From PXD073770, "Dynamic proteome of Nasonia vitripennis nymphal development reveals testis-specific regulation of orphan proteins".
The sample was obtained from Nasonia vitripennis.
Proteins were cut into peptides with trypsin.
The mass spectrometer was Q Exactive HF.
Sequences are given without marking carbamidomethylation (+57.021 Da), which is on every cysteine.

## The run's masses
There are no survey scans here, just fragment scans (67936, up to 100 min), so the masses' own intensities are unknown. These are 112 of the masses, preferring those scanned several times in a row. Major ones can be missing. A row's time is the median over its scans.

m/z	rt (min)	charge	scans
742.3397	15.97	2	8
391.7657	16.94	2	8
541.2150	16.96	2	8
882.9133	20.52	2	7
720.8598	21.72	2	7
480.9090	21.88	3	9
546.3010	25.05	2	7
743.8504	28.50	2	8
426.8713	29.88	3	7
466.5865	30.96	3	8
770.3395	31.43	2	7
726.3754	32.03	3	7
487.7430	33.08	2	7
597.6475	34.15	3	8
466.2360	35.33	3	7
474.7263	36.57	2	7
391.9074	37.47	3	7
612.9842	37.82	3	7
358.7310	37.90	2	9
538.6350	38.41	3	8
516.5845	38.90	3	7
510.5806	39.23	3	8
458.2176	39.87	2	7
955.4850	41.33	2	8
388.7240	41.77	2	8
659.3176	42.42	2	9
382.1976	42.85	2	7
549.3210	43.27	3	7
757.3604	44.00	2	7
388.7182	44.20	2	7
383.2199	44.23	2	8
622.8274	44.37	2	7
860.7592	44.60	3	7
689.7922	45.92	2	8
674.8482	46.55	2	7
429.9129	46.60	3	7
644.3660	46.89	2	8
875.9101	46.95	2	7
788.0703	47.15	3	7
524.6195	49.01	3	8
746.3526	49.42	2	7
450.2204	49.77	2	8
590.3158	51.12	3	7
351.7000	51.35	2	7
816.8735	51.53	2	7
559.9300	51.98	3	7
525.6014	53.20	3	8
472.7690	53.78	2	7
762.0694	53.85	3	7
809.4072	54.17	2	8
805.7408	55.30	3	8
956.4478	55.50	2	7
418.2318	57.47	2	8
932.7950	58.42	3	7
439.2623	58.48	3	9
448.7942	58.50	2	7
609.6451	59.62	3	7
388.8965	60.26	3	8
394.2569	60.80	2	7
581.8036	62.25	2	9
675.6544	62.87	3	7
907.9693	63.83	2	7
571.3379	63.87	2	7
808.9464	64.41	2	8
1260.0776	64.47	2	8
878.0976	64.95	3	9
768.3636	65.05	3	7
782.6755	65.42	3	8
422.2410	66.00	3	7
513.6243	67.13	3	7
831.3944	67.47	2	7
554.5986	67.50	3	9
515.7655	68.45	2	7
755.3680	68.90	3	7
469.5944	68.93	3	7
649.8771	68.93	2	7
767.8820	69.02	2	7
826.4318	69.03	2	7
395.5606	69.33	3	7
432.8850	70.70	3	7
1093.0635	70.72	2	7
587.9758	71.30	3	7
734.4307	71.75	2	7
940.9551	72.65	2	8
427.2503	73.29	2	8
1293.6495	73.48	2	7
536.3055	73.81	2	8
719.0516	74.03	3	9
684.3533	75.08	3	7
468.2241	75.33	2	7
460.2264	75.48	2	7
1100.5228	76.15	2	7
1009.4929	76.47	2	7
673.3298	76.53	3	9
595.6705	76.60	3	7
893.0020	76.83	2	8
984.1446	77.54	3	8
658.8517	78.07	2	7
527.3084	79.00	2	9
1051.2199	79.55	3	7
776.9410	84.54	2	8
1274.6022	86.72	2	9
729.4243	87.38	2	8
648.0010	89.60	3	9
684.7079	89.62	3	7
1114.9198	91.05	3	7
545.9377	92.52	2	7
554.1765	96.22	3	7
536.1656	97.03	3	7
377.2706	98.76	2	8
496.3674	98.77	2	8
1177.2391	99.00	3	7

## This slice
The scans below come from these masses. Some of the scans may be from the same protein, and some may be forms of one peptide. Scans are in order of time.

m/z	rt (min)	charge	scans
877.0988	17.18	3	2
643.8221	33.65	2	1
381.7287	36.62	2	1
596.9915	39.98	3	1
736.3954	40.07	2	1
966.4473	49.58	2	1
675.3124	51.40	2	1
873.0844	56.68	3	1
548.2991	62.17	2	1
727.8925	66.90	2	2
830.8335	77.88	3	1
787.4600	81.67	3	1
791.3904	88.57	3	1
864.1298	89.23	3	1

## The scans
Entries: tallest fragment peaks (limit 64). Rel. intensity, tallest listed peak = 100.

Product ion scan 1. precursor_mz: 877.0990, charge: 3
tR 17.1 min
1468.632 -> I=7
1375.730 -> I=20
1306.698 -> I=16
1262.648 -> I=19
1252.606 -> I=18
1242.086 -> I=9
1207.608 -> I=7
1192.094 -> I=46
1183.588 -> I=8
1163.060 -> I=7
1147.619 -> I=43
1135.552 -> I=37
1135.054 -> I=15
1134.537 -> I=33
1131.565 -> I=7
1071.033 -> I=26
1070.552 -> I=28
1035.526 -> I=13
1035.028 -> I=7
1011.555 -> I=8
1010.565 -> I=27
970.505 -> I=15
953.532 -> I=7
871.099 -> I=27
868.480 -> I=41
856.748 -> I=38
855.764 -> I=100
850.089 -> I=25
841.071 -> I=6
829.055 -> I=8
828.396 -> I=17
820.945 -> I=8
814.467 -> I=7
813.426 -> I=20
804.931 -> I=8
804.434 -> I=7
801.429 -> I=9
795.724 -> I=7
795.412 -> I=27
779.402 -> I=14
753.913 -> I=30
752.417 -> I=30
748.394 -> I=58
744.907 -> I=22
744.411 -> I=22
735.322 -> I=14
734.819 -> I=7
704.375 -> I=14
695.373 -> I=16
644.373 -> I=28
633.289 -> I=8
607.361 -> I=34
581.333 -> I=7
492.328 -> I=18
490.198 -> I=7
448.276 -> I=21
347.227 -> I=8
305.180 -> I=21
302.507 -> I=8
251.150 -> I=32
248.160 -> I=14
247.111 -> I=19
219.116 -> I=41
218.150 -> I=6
Possible peptides: no confident match
A peptide near this m/z would explain some peaks: LHKLDHGPATHVTVTK [z=2] - 248.160 is y2; 251.150 is b2; 347.227 is y3; 448.276 is y4; 492.328 is b4; 744.411 is b6; 1010.565 is y10; 1147.619 is y11; 1262.648 is y12; 1306.698 is b12; 1375.730 is y13

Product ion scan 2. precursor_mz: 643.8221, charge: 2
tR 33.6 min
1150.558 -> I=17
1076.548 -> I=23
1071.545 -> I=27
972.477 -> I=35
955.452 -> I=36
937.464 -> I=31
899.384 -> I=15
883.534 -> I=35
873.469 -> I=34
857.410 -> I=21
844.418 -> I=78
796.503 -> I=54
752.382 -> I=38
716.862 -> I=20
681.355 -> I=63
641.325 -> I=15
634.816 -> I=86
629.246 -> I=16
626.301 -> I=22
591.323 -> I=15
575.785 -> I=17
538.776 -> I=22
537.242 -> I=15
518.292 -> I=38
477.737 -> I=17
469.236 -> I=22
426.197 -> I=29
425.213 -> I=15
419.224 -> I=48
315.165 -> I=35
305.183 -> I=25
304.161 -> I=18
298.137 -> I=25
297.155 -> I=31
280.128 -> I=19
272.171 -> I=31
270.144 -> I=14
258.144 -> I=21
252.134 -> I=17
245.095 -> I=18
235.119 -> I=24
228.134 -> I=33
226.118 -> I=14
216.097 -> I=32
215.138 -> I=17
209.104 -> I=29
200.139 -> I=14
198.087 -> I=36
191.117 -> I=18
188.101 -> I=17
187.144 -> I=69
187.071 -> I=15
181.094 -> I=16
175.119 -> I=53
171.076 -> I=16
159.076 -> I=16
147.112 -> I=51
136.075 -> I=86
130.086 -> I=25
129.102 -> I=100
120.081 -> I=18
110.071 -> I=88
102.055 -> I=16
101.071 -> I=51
Possible peptides:
- QSVQYYVNGTK - 99%
Ions assigned:
1150.558 -> I=17 ?
1076.548 -> I=23 ?
1071.545 -> I=27 y9
972.477 -> I=35 y8
955.452 -> I=36 y8-NH3
937.464 -> I=31 ?
899.384 -> I=15 ?
883.534 -> I=35 ?
873.469 -> I=34 ?
857.410 -> I=21 ?
844.418 -> I=78 y7
796.503 -> I=54 ?
752.382 -> I=38 ?
716.862 -> I=20 ?
681.355 -> I=63 y6
641.325 -> I=15 ?
634.816 -> I=86 prec-H2O 2+
629.246 -> I=16 ?
626.301 -> I=22 ?
591.323 -> I=15 ?
575.785 -> I=17 ?
538.776 -> I=22 ?
537.242 -> I=15 ?
518.292 -> I=38 y5
477.737 -> I=17 y8-H2O 2+
469.236 -> I=22 ?
426.197 -> I=29 b4-NH3
425.213 -> I=15 b4-H2O
419.224 -> I=48 y4
315.165 -> I=35 b3
305.183 -> I=25 y3
304.161 -> I=18 ?
298.137 -> I=25 b3-NH3
297.155 -> I=31 b3-H2O
280.128 -> I=19 ?
272.171 -> I=31 ?
270.144 -> I=14 ?
258.144 -> I=21 ?
252.134 -> I=17 ?
245.095 -> I=18 ?
235.119 -> I=24 ?
228.134 -> I=33 int. VQ
226.118 -> I=14 ?
216.097 -> I=32 b2
215.138 -> I=17 ?
209.104 -> I=29 ?
200.139 -> I=14 int. VQ-CO
198.087 -> I=36 b2-H2O
191.117 -> I=18 ?
188.101 -> I=17 a2
187.144 -> I=69 ?
187.071 -> I=15 ?
181.094 -> I=16 ?
175.119 -> I=53 ?
171.076 -> I=16 ?
159.076 -> I=16 int. GT
147.112 -> I=51 y1
136.075 -> I=86 Y immonium
130.086 -> I=25 y1-NH3
129.102 -> I=100 y1-H2O
120.081 -> I=18 ?
110.071 -> I=88 ?
102.055 -> I=16 ?
101.071 -> I=51 a1

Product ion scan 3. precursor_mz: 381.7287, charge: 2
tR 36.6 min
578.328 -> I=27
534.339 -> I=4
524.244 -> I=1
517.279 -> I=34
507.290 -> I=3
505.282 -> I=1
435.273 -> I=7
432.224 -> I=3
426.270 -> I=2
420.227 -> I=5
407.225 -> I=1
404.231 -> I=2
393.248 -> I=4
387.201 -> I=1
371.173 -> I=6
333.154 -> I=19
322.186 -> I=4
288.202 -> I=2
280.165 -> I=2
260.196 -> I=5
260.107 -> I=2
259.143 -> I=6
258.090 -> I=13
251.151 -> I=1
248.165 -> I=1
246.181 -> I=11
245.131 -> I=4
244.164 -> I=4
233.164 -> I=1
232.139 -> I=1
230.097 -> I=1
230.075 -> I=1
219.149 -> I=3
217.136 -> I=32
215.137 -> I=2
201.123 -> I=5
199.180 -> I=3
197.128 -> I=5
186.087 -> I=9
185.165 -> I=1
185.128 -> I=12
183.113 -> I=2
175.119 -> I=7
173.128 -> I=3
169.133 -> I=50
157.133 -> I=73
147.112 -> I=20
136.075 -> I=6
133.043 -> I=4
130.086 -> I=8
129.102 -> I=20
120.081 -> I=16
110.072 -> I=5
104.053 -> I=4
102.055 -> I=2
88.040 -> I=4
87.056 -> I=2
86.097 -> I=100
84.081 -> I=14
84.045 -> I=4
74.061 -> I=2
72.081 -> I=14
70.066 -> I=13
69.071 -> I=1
Possible peptides:
- AIANFVK - 99%
Ions assigned:
578.328 -> I=27 y5
534.339 -> I=4 ?
524.244 -> I=1 ?
517.279 -> I=34 b5
507.290 -> I=3 y4
505.282 -> I=1 ?
435.273 -> I=7 ?
432.224 -> I=3 int. ANFV
426.270 -> I=2 ?
420.227 -> I=5 ?
407.225 -> I=1 ?
404.231 -> I=2 ?
393.248 -> I=4 y3
387.201 -> I=1 ?
371.173 -> I=6 ?
333.154 -> I=19 int. ANF
322.186 -> I=4 ?
288.202 -> I=2 ?
280.165 -> I=2 ?
260.196 -> I=5 ?
260.107 -> I=2 ?
259.143 -> I=6 ?
258.090 -> I=13 ?
251.151 -> I=1 ?
248.165 -> I=1 ?
246.181 -> I=11 y2
245.131 -> I=4 ?
244.164 -> I=4 ?
233.164 -> I=1 ?
232.139 -> I=1 ?
230.097 -> I=1 ?
230.075 -> I=1 ?
219.149 -> I=3 ?
217.136 -> I=32 ?
215.137 -> I=2 ?
201.123 -> I=5 ?
199.180 -> I=3 ?
197.128 -> I=5 ?
186.087 -> I=9 int. AN
185.165 -> I=1 ?
185.128 -> I=12 b2
183.113 -> I=2 ?
175.119 -> I=7 ?
173.128 -> I=3 ?
169.133 -> I=50 ?
157.133 -> I=73 a2
147.112 -> I=20 y1
136.075 -> I=6 ?
133.043 -> I=4 ?
130.086 -> I=8 y1-NH3
129.102 -> I=20 y1-H2O
120.081 -> I=16 F immonium
110.072 -> I=5 ?
104.053 -> I=4 ?
102.055 -> I=2 ?
88.040 -> I=4 ?
87.056 -> I=2 N immonium
86.097 -> I=100 L/I immonium
84.081 -> I=14 K-NH3 immonium
84.045 -> I=4 ?
74.061 -> I=2 ?
72.081 -> I=14 V immonium
70.066 -> I=13 ?
69.071 -> I=1 ?

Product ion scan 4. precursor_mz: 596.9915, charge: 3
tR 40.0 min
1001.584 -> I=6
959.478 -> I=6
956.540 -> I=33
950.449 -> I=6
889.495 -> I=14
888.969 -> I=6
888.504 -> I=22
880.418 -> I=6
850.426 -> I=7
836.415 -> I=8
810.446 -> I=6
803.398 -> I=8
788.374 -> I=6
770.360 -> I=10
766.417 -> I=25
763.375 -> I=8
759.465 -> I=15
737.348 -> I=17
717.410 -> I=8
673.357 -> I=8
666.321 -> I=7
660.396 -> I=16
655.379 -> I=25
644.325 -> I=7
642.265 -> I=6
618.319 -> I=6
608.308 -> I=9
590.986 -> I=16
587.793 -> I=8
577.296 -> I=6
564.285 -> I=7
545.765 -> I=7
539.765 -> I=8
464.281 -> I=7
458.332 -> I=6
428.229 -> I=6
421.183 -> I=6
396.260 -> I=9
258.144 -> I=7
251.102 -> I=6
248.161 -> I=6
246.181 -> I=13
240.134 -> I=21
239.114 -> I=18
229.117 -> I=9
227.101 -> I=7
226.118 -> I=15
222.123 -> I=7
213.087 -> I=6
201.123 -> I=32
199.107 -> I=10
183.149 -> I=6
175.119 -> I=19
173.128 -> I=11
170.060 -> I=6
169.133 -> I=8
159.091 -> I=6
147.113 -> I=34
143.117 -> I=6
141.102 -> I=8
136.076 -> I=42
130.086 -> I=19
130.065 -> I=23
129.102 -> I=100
Possible peptides:
- EKGETDKIEVSDVIVK - 99%
Ions assigned:
1001.584 -> I=6 y9
959.478 -> I=6 ?
956.540 -> I=33 ?
950.449 -> I=6 ?
889.495 -> I=14 ?
888.969 -> I=6 ?
888.504 -> I=22 y8
880.418 -> I=6 ?
850.426 -> I=7 ?
836.415 -> I=8 ?
810.446 -> I=6 ?
803.398 -> I=8 ?
788.374 -> I=6 b7
770.360 -> I=10 b7-H2O
766.417 -> I=25 y14 2+
763.375 -> I=8 ?
759.465 -> I=15 y7
737.348 -> I=17 ?
717.410 -> I=8 ?
673.357 -> I=8 ?
666.321 -> I=7 b12 2+
660.396 -> I=16 y6
655.379 -> I=25 ?
644.325 -> I=7 ?
642.265 -> I=6 b6-H2O
618.319 -> I=6 ?
608.308 -> I=9 ?
590.986 -> I=16 prec-H2O 3+
587.793 -> I=8 ?
577.296 -> I=6 ?
564.285 -> I=7 ?
545.765 -> I=7 ?
539.765 -> I=8 ?
464.281 -> I=7 ?
458.332 -> I=6 y4
428.229 -> I=6 ?
421.183 -> I=6 ?
396.260 -> I=9 ?
258.144 -> I=7 b2
251.102 -> I=6 ?
248.161 -> I=6 ?
246.181 -> I=13 y2
240.134 -> I=21 b2-H2O
239.114 -> I=18 ?
229.117 -> I=9 ?
227.101 -> I=7 ?
226.118 -> I=15 ?
222.123 -> I=7 ?
213.087 -> I=6 ?
201.123 -> I=32 ?
199.107 -> I=10 ?
183.149 -> I=6 ?
175.119 -> I=19 ?
173.128 -> I=11 ?
170.060 -> I=6 ?
169.133 -> I=8 ?
159.091 -> I=6 ?
147.113 -> I=34 y1
143.117 -> I=6 ?
141.102 -> I=8 ?
136.076 -> I=42 ?
130.086 -> I=19 y1-NH3
130.065 -> I=23 ?
129.102 -> I=100 y1-H2O

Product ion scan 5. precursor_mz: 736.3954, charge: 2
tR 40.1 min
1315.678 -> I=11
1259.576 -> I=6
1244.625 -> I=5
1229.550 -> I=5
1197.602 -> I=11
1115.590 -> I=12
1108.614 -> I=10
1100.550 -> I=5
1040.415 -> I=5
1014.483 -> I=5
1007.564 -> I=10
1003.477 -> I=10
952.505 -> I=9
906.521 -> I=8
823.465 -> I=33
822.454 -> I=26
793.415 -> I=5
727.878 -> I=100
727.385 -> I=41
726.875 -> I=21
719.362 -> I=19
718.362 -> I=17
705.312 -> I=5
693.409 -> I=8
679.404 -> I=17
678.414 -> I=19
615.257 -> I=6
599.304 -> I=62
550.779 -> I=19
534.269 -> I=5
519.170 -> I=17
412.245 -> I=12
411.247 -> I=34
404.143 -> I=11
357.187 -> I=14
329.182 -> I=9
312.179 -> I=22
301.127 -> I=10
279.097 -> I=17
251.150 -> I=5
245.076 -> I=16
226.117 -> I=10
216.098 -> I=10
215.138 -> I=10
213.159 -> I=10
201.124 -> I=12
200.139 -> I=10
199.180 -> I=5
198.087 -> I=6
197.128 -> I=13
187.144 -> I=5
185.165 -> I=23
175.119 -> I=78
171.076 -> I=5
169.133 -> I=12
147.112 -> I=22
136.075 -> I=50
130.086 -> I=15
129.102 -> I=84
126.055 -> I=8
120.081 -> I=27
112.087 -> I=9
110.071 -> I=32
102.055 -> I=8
Possible peptides:
- RAEWIQNQLSAR - 90%
Ions assigned:
1315.678 -> I=11 y11
1259.576 -> I=6 ?
1244.625 -> I=5 y10
1229.550 -> I=5 ?
1197.602 -> I=11 ?
1115.590 -> I=12 y9
1108.614 -> I=10 ?
1100.550 -> I=5 ?
1040.415 -> I=5 ?
1014.483 -> I=5 ?
1007.564 -> I=10 ?
1003.477 -> I=10 ?
952.505 -> I=9 ?
906.521 -> I=8 ?
823.465 -> I=33 ?
822.454 -> I=26 ?
793.415 -> I=5 ?
727.878 -> I=100 prec-NH3 2+
727.385 -> I=41 prec-H2O 2+
726.875 -> I=21 ?
719.362 -> I=19 ?
718.362 -> I=17 ?
705.312 -> I=5 ?
693.409 -> I=8 ?
679.404 -> I=17 ?
678.414 -> I=19 ?
615.257 -> I=6 ?
599.304 -> I=62 ?
550.779 -> I=19 ?
534.269 -> I=5 ?
519.170 -> I=17 ?
412.245 -> I=12 ?
411.247 -> I=34 ?
404.143 -> I=11 ?
357.187 -> I=14 b3
329.182 -> I=9 int. QLS
312.179 -> I=22 ?
301.127 -> I=10 ?
279.097 -> I=17 ?
251.150 -> I=5 ?
245.076 -> I=16 ?
226.117 -> I=10 ?
216.098 -> I=10 ?
215.138 -> I=10 ?
213.159 -> I=10 ?
201.124 -> I=12 ?
200.139 -> I=10 ?
199.180 -> I=5 ?
198.087 -> I=6 ?
197.128 -> I=13 ?
187.144 -> I=5 ?
185.165 -> I=23 ?
175.119 -> I=78 y1
171.076 -> I=5 ?
169.133 -> I=12 ?
147.112 -> I=22 ?
136.075 -> I=50 ?
130.086 -> I=15 ?
129.102 -> I=84 ?
126.055 -> I=8 ?
120.081 -> I=27 ?
112.087 -> I=9 R-NH3 immonium
110.071 -> I=32 ?
102.055 -> I=8 E immonium

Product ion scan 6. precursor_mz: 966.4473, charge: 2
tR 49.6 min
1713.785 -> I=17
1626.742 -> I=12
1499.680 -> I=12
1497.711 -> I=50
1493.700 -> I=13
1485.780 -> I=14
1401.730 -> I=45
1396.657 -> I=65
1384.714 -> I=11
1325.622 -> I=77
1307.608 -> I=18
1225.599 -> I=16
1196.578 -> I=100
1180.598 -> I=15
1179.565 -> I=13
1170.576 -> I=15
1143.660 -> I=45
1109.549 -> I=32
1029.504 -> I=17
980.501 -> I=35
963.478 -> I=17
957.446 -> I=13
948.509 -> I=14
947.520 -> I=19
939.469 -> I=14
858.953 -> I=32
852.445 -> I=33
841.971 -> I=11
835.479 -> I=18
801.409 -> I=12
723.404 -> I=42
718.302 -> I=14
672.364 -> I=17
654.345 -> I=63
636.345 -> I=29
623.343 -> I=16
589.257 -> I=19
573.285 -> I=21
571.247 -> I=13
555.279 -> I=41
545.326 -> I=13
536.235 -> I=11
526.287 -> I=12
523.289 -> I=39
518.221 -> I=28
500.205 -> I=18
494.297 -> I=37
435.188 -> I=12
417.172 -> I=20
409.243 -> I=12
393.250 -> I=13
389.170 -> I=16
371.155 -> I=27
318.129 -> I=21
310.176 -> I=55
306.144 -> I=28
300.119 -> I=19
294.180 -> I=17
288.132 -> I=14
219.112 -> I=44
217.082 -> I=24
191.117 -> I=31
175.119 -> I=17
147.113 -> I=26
Possible peptides:
- FASETAESEQESLNVYK - 99%
Ions assigned:
1713.785 -> I=17 y15
1626.742 -> I=12 y14
1499.680 -> I=12 ?
1497.711 -> I=50 y13
1493.700 -> I=13 ?
1485.780 -> I=14 ?
1401.730 -> I=45 ?
1396.657 -> I=65 y12
1384.714 -> I=11 ?
1325.622 -> I=77 y11
1307.608 -> I=18 y11-H2O
1225.599 -> I=16 ?
1196.578 -> I=100 y10
1180.598 -> I=15 ?
1179.565 -> I=13 ?
1170.576 -> I=15 ?
1143.660 -> I=45 ?
1109.549 -> I=32 y9
1029.504 -> I=17 ?
980.501 -> I=35 y8
963.478 -> I=17 y8-NH3
957.446 -> I=13 prec-H2O 2+
948.509 -> I=14 ?
947.520 -> I=19 ?
939.469 -> I=14 ?
858.953 -> I=32 ?
852.445 -> I=33 y7
841.971 -> I=11 ?
835.479 -> I=18 ?
801.409 -> I=12 ?
723.404 -> I=42 y6
718.302 -> I=14 b7-H2O
672.364 -> I=17 ?
654.345 -> I=63 ?
636.345 -> I=29 ?
623.343 -> I=16 ?
589.257 -> I=19 b6-H2O
573.285 -> I=21 ?
571.247 -> I=13 ?
555.279 -> I=41 y9 2+
545.326 -> I=13 ?
536.235 -> I=11 b5
526.287 -> I=12 ?
523.289 -> I=39 y4
518.221 -> I=28 b5-H2O
500.205 -> I=18 ?
494.297 -> I=37 ?
435.188 -> I=12 b4
417.172 -> I=20 b4-H2O
409.243 -> I=12 y3
393.250 -> I=13 ?
389.170 -> I=16 ?
371.155 -> I=27 ?
318.129 -> I=21 int. SET
310.176 -> I=55 y2
306.144 -> I=28 b3
300.119 -> I=19 int. SET-H2O
294.180 -> I=17 ?
288.132 -> I=14 b3-H2O
219.112 -> I=44 b2
217.082 -> I=24 int. SE
191.117 -> I=31 a2
175.119 -> I=17 ?
147.113 -> I=26 y1

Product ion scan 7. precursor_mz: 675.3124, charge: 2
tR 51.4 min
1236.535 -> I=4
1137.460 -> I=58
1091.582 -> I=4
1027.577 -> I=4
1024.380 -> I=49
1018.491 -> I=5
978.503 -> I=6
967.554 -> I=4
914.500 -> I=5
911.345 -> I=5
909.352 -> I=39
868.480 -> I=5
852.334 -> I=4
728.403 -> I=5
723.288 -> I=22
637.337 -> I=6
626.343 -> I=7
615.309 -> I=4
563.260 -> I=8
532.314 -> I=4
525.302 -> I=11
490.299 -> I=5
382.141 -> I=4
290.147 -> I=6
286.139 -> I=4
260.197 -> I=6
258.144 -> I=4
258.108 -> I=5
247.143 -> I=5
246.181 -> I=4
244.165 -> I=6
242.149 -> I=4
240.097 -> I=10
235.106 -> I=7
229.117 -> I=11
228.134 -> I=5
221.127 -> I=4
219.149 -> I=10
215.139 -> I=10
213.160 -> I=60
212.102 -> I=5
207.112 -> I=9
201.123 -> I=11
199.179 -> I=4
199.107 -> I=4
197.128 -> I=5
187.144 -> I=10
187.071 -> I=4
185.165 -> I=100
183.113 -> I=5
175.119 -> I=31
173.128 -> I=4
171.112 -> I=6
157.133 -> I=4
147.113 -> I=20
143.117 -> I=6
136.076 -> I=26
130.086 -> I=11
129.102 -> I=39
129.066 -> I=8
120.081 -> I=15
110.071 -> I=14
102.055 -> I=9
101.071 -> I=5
Possible peptides:
- LVLDGECCLDR - 99%
Ions assigned:
1236.535 -> I=4 y10
1137.460 -> I=58 y9
1091.582 -> I=4 ?
1027.577 -> I=4 ?
1024.380 -> I=49 y8
1018.491 -> I=5 ?
978.503 -> I=6 ?
967.554 -> I=4 ?
914.500 -> I=5 ?
911.345 -> I=5 ?
909.352 -> I=39 y7
868.480 -> I=5 ?
852.334 -> I=4 y6
728.403 -> I=5 ?
723.288 -> I=22 y5
637.337 -> I=6 ?
626.343 -> I=7 ?
615.309 -> I=4 ?
563.260 -> I=8 y4
532.314 -> I=4 ?
525.302 -> I=11 ?
490.299 -> I=5 ?
382.141 -> I=4 ?
290.147 -> I=6 y2
286.139 -> I=4 int. LDG
260.197 -> I=6 ?
258.144 -> I=4 ?
258.108 -> I=5 ?
247.143 -> I=5 ?
246.181 -> I=4 ?
244.165 -> I=6 ?
242.149 -> I=4 ?
240.097 -> I=10 ?
235.106 -> I=7 ?
229.117 -> I=11 int. LD
228.134 -> I=5 ?
221.127 -> I=4 ?
219.149 -> I=10 ?
215.139 -> I=10 ?
213.160 -> I=60 b2
212.102 -> I=5 ?
207.112 -> I=9 ?
201.123 -> I=11 int. LD-CO
199.179 -> I=4 ?
199.107 -> I=4 ?
197.128 -> I=5 ?
187.144 -> I=10 ?
187.071 -> I=4 int. GE
185.165 -> I=100 a2
183.113 -> I=5 ?
175.119 -> I=31 y1
173.128 -> I=4 ?
171.112 -> I=6 ?
157.133 -> I=4 ?
147.113 -> I=20 ?
143.117 -> I=6 ?
136.076 -> I=26 ?
130.086 -> I=11 ?
129.102 -> I=39 ?
129.066 -> I=8 ?
120.081 -> I=15 ?
110.071 -> I=14 ?
102.055 -> I=9 E immonium
101.071 -> I=5 ?

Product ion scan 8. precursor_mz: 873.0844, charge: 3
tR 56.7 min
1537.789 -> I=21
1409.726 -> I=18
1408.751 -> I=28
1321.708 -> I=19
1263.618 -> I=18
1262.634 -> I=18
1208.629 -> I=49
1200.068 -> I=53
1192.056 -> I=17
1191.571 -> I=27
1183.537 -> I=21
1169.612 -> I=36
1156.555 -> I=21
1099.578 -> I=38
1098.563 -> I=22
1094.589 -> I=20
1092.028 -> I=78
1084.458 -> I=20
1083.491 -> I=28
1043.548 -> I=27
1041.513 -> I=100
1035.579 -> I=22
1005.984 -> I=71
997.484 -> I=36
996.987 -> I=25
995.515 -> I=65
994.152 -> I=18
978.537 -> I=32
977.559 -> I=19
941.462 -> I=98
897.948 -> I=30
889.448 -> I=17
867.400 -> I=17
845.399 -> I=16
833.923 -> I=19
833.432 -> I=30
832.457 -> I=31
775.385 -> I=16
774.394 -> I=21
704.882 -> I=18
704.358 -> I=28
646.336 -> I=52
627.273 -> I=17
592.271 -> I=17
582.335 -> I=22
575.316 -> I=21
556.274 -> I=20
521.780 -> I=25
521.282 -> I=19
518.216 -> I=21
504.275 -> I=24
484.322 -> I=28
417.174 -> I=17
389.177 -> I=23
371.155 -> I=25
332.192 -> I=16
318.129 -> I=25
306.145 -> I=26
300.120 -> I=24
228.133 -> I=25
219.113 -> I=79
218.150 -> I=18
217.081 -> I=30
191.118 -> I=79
Against scan 6, the neutral mass is about 685.35 Da heavier. Recurring here: that scan's b2 and b3. Shifted by that mass: that scan's y1 to 832.457 (y8 here), y2 to 995.515 (y9 here), y3 to 1094.589 (y10 here), y4 to 1208.629 (y11 here), y6 to 1408.751 (y13 here).
Possible peptides:
- FASETAESEQESLNVYKEATANAK - 99%
Ions assigned:
1537.789 -> I=21 y14
1409.726 -> I=18 ?
1408.751 -> I=28 y13
1321.708 -> I=19 y12
1263.618 -> I=18 ?
1262.634 -> I=18 ?
1208.629 -> I=49 y11
1200.068 -> I=53 y22 2+
1192.056 -> I=17 ?
1191.571 -> I=27 y22-NH3 2+
1183.537 -> I=21 ?
1169.612 -> I=36 ?
1156.555 -> I=21 y21 2+
1099.578 -> I=38 ?
1098.563 -> I=22 ?
1094.589 -> I=20 y10
1092.028 -> I=78 y20 2+
1084.458 -> I=20 ?
1083.491 -> I=28 ?
1043.548 -> I=27 ?
1041.513 -> I=100 y19 2+
1035.579 -> I=22 ?
1005.984 -> I=71 y18 2+
997.484 -> I=36 y18-NH3 2+
996.987 -> I=25 y18-H2O 2+
995.515 -> I=65 y9
994.152 -> I=18 ?
978.537 -> I=32 ?
977.559 -> I=19 ?
941.462 -> I=98 y17 2+
897.948 -> I=30 y16 2+
889.448 -> I=17 y16-NH3 2+
867.400 -> I=17 prec-NH3 3+
845.399 -> I=16 ?
833.923 -> I=19 ?
833.432 -> I=30 y15 2+
832.457 -> I=31 y8
775.385 -> I=16 ?
774.394 -> I=21 ?
704.882 -> I=18 y13 2+
704.358 -> I=28 y7
646.336 -> I=52 ?
627.273 -> I=17 ?
592.271 -> I=17 ?
582.335 -> I=22 ?
575.316 -> I=21 y6
556.274 -> I=20 ?
521.780 -> I=25 ?
521.282 -> I=19 ?
518.216 -> I=21 b5-H2O
504.275 -> I=24 y5
484.322 -> I=28 ?
417.174 -> I=17 b4-H2O
389.177 -> I=23 ?
371.155 -> I=25 ?
332.192 -> I=16 y3
318.129 -> I=25 int. SET
306.145 -> I=26 b3
300.120 -> I=24 int. SET-H2O
228.133 -> I=25 int. LN
219.113 -> I=79 b2
218.150 -> I=18 y2
217.081 -> I=30 int. SE
191.118 -> I=79 a2

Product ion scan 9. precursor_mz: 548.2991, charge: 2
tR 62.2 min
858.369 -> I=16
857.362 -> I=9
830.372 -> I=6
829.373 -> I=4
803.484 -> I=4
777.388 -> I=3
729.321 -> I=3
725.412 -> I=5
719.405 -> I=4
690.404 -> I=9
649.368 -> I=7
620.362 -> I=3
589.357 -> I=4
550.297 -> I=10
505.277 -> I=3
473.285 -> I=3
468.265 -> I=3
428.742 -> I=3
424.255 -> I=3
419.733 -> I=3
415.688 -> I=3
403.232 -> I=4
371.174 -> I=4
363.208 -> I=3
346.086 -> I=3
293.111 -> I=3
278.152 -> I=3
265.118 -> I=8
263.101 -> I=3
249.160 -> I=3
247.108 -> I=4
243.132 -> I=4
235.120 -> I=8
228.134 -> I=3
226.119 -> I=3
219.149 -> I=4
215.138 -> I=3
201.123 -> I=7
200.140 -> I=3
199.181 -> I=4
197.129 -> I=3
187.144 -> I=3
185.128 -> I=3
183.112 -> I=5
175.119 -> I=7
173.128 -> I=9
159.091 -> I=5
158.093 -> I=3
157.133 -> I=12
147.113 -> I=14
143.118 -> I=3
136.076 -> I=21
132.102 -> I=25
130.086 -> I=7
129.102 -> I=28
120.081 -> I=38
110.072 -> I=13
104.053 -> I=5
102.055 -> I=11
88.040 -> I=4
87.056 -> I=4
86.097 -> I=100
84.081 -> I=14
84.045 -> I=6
Possible peptides:
- EYLTSELLK - 99%
Ions assigned:
858.369 -> I=16 ?
857.362 -> I=9 ?
830.372 -> I=6 ?
829.373 -> I=4 ?
803.484 -> I=4 y7
777.388 -> I=3 ?
729.321 -> I=3 ?
725.412 -> I=5 ?
719.405 -> I=4 ?
690.404 -> I=9 y6
649.368 -> I=7 ?
620.362 -> I=3 ?
589.357 -> I=4 y5
550.297 -> I=10 ?
505.277 -> I=3 ?
473.285 -> I=3 ?
468.265 -> I=3 ?
428.742 -> I=3 ?
424.255 -> I=3 ?
419.733 -> I=3 ?
415.688 -> I=3 ?
403.232 -> I=4 ?
371.174 -> I=4 ?
363.208 -> I=3 ?
346.086 -> I=3 ?
293.111 -> I=3 b2
278.152 -> I=3 ?
265.118 -> I=8 a2
263.101 -> I=3 ?
249.160 -> I=3 ?
247.108 -> I=4 ?
243.132 -> I=4 ?
235.120 -> I=8 ?
228.134 -> I=3 ?
226.119 -> I=3 ?
219.149 -> I=4 ?
215.138 -> I=3 ?
201.123 -> I=7 ?
200.140 -> I=3 ?
199.181 -> I=4 ?
197.129 -> I=3 ?
187.144 -> I=3 ?
185.128 -> I=3 ?
183.112 -> I=5 ?
175.119 -> I=7 ?
173.128 -> I=9 ?
159.091 -> I=5 ?
158.093 -> I=3 ?
157.133 -> I=12 ?
147.113 -> I=14 y1
143.118 -> I=3 ?
136.076 -> I=21 Y immonium
132.102 -> I=25 ?
130.086 -> I=7 y1-NH3
129.102 -> I=28 y1-H2O
120.081 -> I=38 ?
110.072 -> I=13 ?
104.053 -> I=5 ?
102.055 -> I=11 a1
88.040 -> I=4 ?
87.056 -> I=4 ?
86.097 -> I=100 L/I immonium
84.081 -> I=14 K-NH3 immonium
84.045 -> I=6 E-H2O immonium

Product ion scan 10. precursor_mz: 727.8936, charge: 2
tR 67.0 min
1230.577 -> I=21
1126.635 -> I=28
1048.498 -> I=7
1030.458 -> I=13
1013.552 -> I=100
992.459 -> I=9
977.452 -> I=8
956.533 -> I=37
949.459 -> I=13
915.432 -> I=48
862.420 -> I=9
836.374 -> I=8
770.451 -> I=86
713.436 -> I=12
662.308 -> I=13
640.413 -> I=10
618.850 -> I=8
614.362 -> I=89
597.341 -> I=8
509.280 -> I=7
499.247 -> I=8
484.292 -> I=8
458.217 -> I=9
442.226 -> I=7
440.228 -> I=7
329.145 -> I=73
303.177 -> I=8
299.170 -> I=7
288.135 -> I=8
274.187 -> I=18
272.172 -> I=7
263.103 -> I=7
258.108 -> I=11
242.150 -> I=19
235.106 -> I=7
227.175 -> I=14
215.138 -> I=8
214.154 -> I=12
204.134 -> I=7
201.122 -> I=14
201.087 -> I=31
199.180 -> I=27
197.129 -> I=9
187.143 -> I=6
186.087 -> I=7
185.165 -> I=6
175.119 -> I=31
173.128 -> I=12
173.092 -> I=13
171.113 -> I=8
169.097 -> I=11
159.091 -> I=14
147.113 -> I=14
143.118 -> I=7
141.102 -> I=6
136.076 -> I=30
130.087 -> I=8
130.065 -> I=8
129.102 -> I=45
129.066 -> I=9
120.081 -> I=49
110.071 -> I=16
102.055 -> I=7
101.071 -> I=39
Possible peptides:
- AEQIGWGVPTIQR - 99%
Ions assigned:
1230.577 -> I=21 ?
1126.635 -> I=28 y10
1048.498 -> I=7 ?
1030.458 -> I=13 ?
1013.552 -> I=100 y9
992.459 -> I=9 ?
977.452 -> I=8 ?
956.533 -> I=37 y8
949.459 -> I=13 ?
915.432 -> I=48 ?
862.420 -> I=9 ?
836.374 -> I=8 ?
770.451 -> I=86 y7
713.436 -> I=12 y6
662.308 -> I=13 ?
640.413 -> I=10 ?
618.850 -> I=8 y11-H2O 2+
614.362 -> I=89 y5
597.341 -> I=8 ?
509.280 -> I=7 ?
499.247 -> I=8 b5
484.292 -> I=8 ?
458.217 -> I=9 ?
442.226 -> I=7 b4
440.228 -> I=7 int. WGVP
329.145 -> I=73 b3
303.177 -> I=8 y2
299.170 -> I=7 int. QIG
288.135 -> I=8 ?
274.187 -> I=18 ?
272.172 -> I=7 ?
263.103 -> I=7 ?
258.108 -> I=11 int. EQ
242.150 -> I=19 int. QI
235.106 -> I=7 ?
227.175 -> I=14 ?
215.138 -> I=8 int. TI
214.154 -> I=12 int. QI-CO
204.134 -> I=7 ?
201.122 -> I=14 ?
201.087 -> I=31 b2
199.180 -> I=27 ?
197.129 -> I=9 int. VP
187.143 -> I=6 int. TI-CO
186.087 -> I=7 ?
185.165 -> I=6 ?
175.119 -> I=31 y1
173.128 -> I=12 ?
173.092 -> I=13 a2
171.113 -> I=8 int. IG
169.097 -> I=11 ?
159.091 -> I=14 W immonium
147.113 -> I=14 ?
143.118 -> I=7 int. IG-CO
141.102 -> I=6 ?
136.076 -> I=30 ?
130.087 -> I=8 ?
130.065 -> I=8 ?
129.102 -> I=45 ?
129.066 -> I=9 ?
120.081 -> I=49 ?
110.071 -> I=16 ?
102.055 -> I=7 E immonium
101.071 -> I=39 Q immonium

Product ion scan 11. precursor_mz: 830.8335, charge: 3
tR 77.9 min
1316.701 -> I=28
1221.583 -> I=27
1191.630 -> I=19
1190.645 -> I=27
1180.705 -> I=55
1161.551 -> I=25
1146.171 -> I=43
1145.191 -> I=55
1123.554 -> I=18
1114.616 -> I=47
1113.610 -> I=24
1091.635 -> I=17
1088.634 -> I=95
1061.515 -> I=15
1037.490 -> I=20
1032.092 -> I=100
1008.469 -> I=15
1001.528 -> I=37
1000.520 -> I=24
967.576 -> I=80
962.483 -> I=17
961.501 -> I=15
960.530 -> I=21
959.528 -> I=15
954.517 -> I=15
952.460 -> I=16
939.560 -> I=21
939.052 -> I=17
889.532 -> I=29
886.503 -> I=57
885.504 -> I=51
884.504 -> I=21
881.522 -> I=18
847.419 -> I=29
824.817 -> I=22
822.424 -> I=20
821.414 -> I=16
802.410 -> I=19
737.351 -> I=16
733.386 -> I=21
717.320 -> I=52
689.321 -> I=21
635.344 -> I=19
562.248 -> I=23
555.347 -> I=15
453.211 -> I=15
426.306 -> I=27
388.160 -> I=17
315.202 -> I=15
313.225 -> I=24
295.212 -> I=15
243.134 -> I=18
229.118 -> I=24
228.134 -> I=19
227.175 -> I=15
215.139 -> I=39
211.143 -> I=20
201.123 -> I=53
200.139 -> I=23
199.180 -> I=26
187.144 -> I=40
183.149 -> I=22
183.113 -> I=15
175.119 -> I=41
Possible peptides:
- KAILEGVNVVFARPLPPITQGIR isolated at M+2 - 90%
Ions assigned:
1316.701 -> I=28 ?
1221.583 -> I=27 ?
1191.630 -> I=19 ?
1190.645 -> I=27 ?
1180.705 -> I=55 y22 2+
1161.551 -> I=25 ?
1146.171 -> I=43 ?
1145.191 -> I=55 y21 2+
1123.554 -> I=18 ?
1114.616 -> I=47 ?
1113.610 -> I=24 ?
1091.635 -> I=17 ?
1088.634 -> I=95 y20 2+
1061.515 -> I=15 ?
1037.490 -> I=20 ?
1032.092 -> I=100 y19 2+
1008.469 -> I=15 ?
1001.528 -> I=37 ?
1000.520 -> I=24 ?
967.576 -> I=80 y18 2+
962.483 -> I=17 ?
961.501 -> I=15 ?
960.530 -> I=21 ?
959.528 -> I=15 ?
954.517 -> I=15 ?
952.460 -> I=16 ?
939.560 -> I=21 y17 2+ M+1
939.052 -> I=17 y17 2+
889.532 -> I=29 y16 2+
886.503 -> I=57 ?
885.504 -> I=51 ?
884.504 -> I=21 ?
881.522 -> I=18 y8
847.419 -> I=29 ?
824.817 -> I=22 ?
822.424 -> I=20 ?
821.414 -> I=16 ?
802.410 -> I=19 ?
737.351 -> I=16 ?
733.386 -> I=21 ?
717.320 -> I=52 ?
689.321 -> I=21 ?
635.344 -> I=19 ?
562.248 -> I=23 ?
555.347 -> I=15 b5
453.211 -> I=15 ?
426.306 -> I=27 b4
388.160 -> I=17 ?
315.202 -> I=15 ?
313.225 -> I=24 b3
295.212 -> I=15 b3-H2O
243.134 -> I=18 ?
229.118 -> I=24 ?
228.134 -> I=19 ?
227.175 -> I=15 ?
215.139 -> I=39 ?
211.143 -> I=20 ?
201.123 -> I=53 ?
200.139 -> I=23 b2
199.180 -> I=26 ?
187.144 -> I=40 ?
183.149 -> I=22 ?
183.113 -> I=15 b2-NH3
175.119 -> I=41 y1

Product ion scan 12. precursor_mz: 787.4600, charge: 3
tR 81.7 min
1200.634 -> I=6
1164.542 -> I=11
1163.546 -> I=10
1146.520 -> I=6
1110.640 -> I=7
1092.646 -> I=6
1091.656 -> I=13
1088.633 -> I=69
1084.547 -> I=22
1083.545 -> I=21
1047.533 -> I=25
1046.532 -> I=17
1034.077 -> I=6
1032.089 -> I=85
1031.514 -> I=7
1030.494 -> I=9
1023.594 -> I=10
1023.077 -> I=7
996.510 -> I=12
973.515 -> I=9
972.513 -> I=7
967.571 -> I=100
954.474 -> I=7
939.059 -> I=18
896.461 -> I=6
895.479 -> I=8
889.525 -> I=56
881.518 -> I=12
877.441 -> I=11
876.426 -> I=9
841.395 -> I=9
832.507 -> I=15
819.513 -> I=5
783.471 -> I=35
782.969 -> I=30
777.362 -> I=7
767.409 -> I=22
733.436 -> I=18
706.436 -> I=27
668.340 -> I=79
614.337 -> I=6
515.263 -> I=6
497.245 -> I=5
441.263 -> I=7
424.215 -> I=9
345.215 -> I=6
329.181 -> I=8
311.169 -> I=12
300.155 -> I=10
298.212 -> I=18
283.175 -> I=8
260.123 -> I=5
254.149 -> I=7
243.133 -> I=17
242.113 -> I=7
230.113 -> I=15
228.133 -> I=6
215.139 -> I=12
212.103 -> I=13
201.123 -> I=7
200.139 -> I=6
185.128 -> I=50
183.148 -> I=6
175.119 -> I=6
Possible peptides:
- AILEGVNVVFARPLPPITQGIR - 90%
Ions assigned:
1200.634 -> I=6 ?
1164.542 -> I=11 ?
1163.546 -> I=10 ?
1146.520 -> I=6 ?
1110.640 -> I=7 ?
1092.646 -> I=6 ?
1091.656 -> I=13 y10
1088.633 -> I=69 y20 2+
1084.547 -> I=22 ?
1083.545 -> I=21 ?
1047.533 -> I=25 ?
1046.532 -> I=17 ?
1034.077 -> I=6 ?
1032.089 -> I=85 y19 2+
1031.514 -> I=7 ?
1030.494 -> I=9 ?
1023.594 -> I=10 ?
1023.077 -> I=7 y19-H2O 2+
996.510 -> I=12 ?
973.515 -> I=9 ?
972.513 -> I=7 ?
967.571 -> I=100 y18 2+
954.474 -> I=7 ?
939.059 -> I=18 y17 2+
896.461 -> I=6 ?
895.479 -> I=8 ?
889.525 -> I=56 y16 2+
881.518 -> I=12 y8
877.441 -> I=11 ?
876.426 -> I=9 ?
841.395 -> I=9 ?
832.507 -> I=15 y15 2+
819.513 -> I=5 ?
783.471 -> I=35 y14 2+ M+1
782.969 -> I=30 y14 2+
777.362 -> I=7 ?
767.409 -> I=22 ?
733.436 -> I=18 y13 2+
706.436 -> I=27 ?
668.340 -> I=79 ?
614.337 -> I=6 ?
515.263 -> I=6 ?
497.245 -> I=5 ?
441.263 -> I=7 y8 2+
424.215 -> I=9 ?
345.215 -> I=6 ?
329.181 -> I=8 ?
311.169 -> I=12 ?
300.155 -> I=10 int. LEG
298.212 -> I=18 b3
283.175 -> I=8 ?
260.123 -> I=5 ?
254.149 -> I=7 ?
243.133 -> I=17 int. LE
242.113 -> I=7 ?
230.113 -> I=15 ?
228.133 -> I=6 ?
215.139 -> I=12 int. IT
212.103 -> I=13 ?
201.123 -> I=7 ?
200.139 -> I=6 ?
185.128 -> I=50 b2
183.148 -> I=6 ?
175.119 -> I=6 y1
Probable second peptide in the scan: AGTVWVNSYNALSTQVPFGGYK [z=3] - 230.113 is b3; 329.181 is b4; 424.215 is y4; 515.263 is b5; 668.340 is y6; 767.409 is y7; 996.510 is y9; 1083.545 is y10; 1163.546 is b11

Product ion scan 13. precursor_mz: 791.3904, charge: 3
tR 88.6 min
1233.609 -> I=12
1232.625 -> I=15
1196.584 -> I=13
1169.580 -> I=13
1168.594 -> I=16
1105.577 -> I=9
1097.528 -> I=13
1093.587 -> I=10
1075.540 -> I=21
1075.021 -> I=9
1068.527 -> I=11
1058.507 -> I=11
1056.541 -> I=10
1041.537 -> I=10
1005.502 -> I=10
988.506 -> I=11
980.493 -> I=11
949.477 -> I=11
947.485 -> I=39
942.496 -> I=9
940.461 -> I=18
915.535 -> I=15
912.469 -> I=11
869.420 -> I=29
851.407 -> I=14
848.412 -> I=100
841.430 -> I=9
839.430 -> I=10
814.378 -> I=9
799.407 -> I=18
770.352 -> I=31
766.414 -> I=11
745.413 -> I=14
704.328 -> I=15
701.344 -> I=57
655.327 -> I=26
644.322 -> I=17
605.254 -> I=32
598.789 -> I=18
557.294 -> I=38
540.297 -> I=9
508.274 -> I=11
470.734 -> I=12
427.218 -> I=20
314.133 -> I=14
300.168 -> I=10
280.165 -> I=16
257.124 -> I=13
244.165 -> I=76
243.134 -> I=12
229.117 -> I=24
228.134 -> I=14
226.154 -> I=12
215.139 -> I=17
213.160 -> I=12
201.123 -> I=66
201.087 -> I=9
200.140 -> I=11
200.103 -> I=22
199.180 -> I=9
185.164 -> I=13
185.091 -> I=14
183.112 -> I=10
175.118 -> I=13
Possible peptides:
- DLPSIELDDVAQQVFGSPTDPK isolated at M+1 - 75%
- DLPSIELDDVAQ(deam)QVFGSPTDPK - 20%
Ions assigned under the best match:
1233.609 -> I=12 ?
1232.625 -> I=15 ?
1196.584 -> I=13 ?
1169.580 -> I=13 ?
1168.594 -> I=16 ?
1105.577 -> I=9 ?
1097.528 -> I=13 b10
1093.587 -> I=10 ?
1075.540 -> I=21 y10
1075.021 -> I=9 ?
1068.527 -> I=11 ?
1058.507 -> I=11 y10-NH3
1056.541 -> I=10 ?
1041.537 -> I=10 ?
1005.502 -> I=10 ?
988.506 -> I=11 ?
980.493 -> I=11 ?
949.477 -> I=11 ?
947.485 -> I=39 y9
942.496 -> I=9 ?
940.461 -> I=18 ?
915.535 -> I=15 ?
912.469 -> I=11 ?
869.420 -> I=29 ?
851.407 -> I=14 ?
848.412 -> I=100 y8
841.430 -> I=9 ?
839.430 -> I=10 ?
814.378 -> I=9 ?
799.407 -> I=18 ?
770.352 -> I=31 ?
766.414 -> I=11 ?
745.413 -> I=14 ?
704.328 -> I=15 ?
701.344 -> I=57 y7
655.327 -> I=26 b6
644.322 -> I=17 y6
605.254 -> I=32 ?
598.789 -> I=18 ?
557.294 -> I=38 y5
540.297 -> I=9 int. PSIEL
508.274 -> I=11 b5-H2O
470.734 -> I=12 ?
427.218 -> I=20 int. PSIE
314.133 -> I=14 int. PTD
300.168 -> I=10 ?
280.165 -> I=16 ?
257.124 -> I=13 int. QQ
244.165 -> I=76 y2
243.134 -> I=12 int. IE
229.117 -> I=24 b2
228.134 -> I=14 int. QV
226.154 -> I=12 y2-H2O
215.139 -> I=17 int. IE-CO
213.160 -> I=12 ?
201.123 -> I=66 a2
201.087 -> I=9 ?
200.140 -> I=11 int. QV-CO
200.103 -> I=22 int. AQ
199.180 -> I=9 ?
185.164 -> I=13 ?
185.091 -> I=14 int. PS
183.112 -> I=10 ?
175.118 -> I=13 ?

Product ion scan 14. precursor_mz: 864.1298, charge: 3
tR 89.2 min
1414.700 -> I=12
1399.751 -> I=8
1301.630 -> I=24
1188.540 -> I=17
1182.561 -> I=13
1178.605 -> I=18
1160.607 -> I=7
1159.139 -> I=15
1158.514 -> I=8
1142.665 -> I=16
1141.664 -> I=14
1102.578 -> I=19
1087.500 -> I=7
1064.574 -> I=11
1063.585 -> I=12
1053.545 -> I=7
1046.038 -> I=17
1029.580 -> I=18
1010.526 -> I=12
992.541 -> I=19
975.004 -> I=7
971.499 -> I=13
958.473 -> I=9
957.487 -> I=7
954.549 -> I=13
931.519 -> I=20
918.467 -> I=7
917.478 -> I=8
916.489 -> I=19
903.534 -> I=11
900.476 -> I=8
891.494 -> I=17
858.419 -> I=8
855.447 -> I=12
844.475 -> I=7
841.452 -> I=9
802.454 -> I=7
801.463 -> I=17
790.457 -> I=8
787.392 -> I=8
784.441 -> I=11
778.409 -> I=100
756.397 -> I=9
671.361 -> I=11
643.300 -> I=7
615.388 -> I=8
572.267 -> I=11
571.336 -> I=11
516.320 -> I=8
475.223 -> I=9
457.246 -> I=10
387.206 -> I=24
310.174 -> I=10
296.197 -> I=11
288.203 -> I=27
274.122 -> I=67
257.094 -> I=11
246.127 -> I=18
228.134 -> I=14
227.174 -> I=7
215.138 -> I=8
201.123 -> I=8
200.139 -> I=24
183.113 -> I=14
Possible peptides:
- LCILAALLGNHILTESDLADFYK - 90%
Ions assigned:
1414.700 -> I=12 y12
1399.751 -> I=8 ?
1301.630 -> I=24 y11
1188.540 -> I=17 y10
1182.561 -> I=13 ?
1178.605 -> I=18 ?
1160.607 -> I=7 ?
1159.139 -> I=15 y21 2+
1158.514 -> I=8 ?
1142.665 -> I=16 ?
1141.664 -> I=14 ?
1102.578 -> I=19 y20 2+
1087.500 -> I=7 y9
1064.574 -> I=11 ?
1063.585 -> I=12 ?
1053.545 -> I=7 ?
1046.038 -> I=17 y19 2+
1029.580 -> I=18 ?
1010.526 -> I=12 y18 2+
992.541 -> I=19 ?
975.004 -> I=7 y17 2+
971.499 -> I=13 ?
958.473 -> I=9 ?
957.487 -> I=7 ?
954.549 -> I=13 ?
931.519 -> I=20 ?
918.467 -> I=7 y16 2+
917.478 -> I=8 ?
916.489 -> I=19 ?
903.534 -> I=11 ?
900.476 -> I=8 ?
891.494 -> I=17 ?
858.419 -> I=8 ?
855.447 -> I=12 ?
844.475 -> I=7 ?
841.452 -> I=9 ?
802.454 -> I=7 ?
801.463 -> I=17 ?
790.457 -> I=8 ?
787.392 -> I=8 ?
784.441 -> I=11 ?
778.409 -> I=100 ?
756.397 -> I=9 y6
671.361 -> I=11 ?
643.300 -> I=7 y5
615.388 -> I=8 ?
572.267 -> I=11 y4
571.336 -> I=11 b5
516.320 -> I=8 ?
475.223 -> I=9 ?
457.246 -> I=10 y3
387.206 -> I=24 b3
310.174 -> I=10 y2
296.197 -> I=11 ?
288.203 -> I=27 ?
274.122 -> I=67 b2
257.094 -> I=11 ?
246.127 -> I=18 a2
228.134 -> I=14 ?
227.174 -> I=7 ?
215.138 -> I=8 ?
201.123 -> I=8 ?
200.139 -> I=24 ?
183.113 -> I=14 ?
Probable second peptide in the scan: IGIGAQMIGIAQGSLDATIPYTLER [z=3] - 778.409 is y6; 784.441 is b8; 891.494 is y7; 954.549 is b10; 992.541 is y8; 1178.605 is y10

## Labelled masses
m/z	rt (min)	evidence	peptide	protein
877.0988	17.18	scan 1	unknown	-
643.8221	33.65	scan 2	QSVQYYVNGTK	Constitutive coactivator of PPAR-gamma-like protein 1 homolog (A0A7M7R2X9)
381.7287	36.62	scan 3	AIANFVK	Constitutive coactivator of PPAR-gamma-like protein 1 homolog (A0A7M7R2X9)
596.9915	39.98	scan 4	EKGETDKIEVSDVIVK	Constitutive coactivator of PPAR-gamma-like protein 1 homolog (A0A7M7R2X9)
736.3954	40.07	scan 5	RAEWIQNQLSAR	Constitutive coactivator of PPAR-gamma-like protein 1 homolog (A0A7M7R2X9)
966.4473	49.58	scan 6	FASETAESEQESLNVYK	Constitutive coactivator of PPAR-gamma-like protein 1 homolog (A0A7M7R2X9)
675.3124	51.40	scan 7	LVLDGECCLDR	Constitutive coactivator of PPAR-gamma-like protein 1 homolog (A0A7M7R2X9)
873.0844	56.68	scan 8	FASETAESEQESLNVYKEATANAK	Constitutive coactivator of PPAR-gamma-like protein 1 homolog (A0A7M7R2X9)
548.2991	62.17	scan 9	EYLTSELLK	Constitutive coactivator of PPAR-gamma-like protein 1 homolog (A0A7M7R2X9)
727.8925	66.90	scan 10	AEQIGWGVPTIQR	Constitutive coactivator of PPAR-gamma-like protein 1 homolog (A0A7M7R2X9)
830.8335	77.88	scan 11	KAILEGVNVVFARPLPPITQGIR isolated at M+2	Constitutive coactivator of PPAR-gamma-like protein 1 homolog (A0A7M7R2X9)
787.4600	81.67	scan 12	AILEGVNVVFARPLPPITQGIR	Constitutive coactivator of PPAR-gamma-like protein 1 homolog (A0A7M7R2X9)
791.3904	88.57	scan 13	DLPSIELDDVAQQVFGSPTDPK isolated at M+1 (uncertain)	Constitutive coactivator of PPAR-gamma-like protein 1 homolog (A0A7M7R2X9)
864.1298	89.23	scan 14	LCILAALLGNHILTESDLADFYK	Constitutive coactivator of PPAR-gamma-like protein 1 homolog (A0A7M7R2X9)

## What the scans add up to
- Scans 2, 3, 4, 5, 6, 7, 8, 9, 10, 11, 12, 13 and 14: 13 peptides of Constitutive coactivator of PPAR-gamma-like protein 1 homolog (A0A7M7R2X9). These scans cover residues 52-62, 111-122, 221-229, 238-260, 277-305, 311-321, 365-388, 544-559, 577-589 and 755-777 of its 984 residues.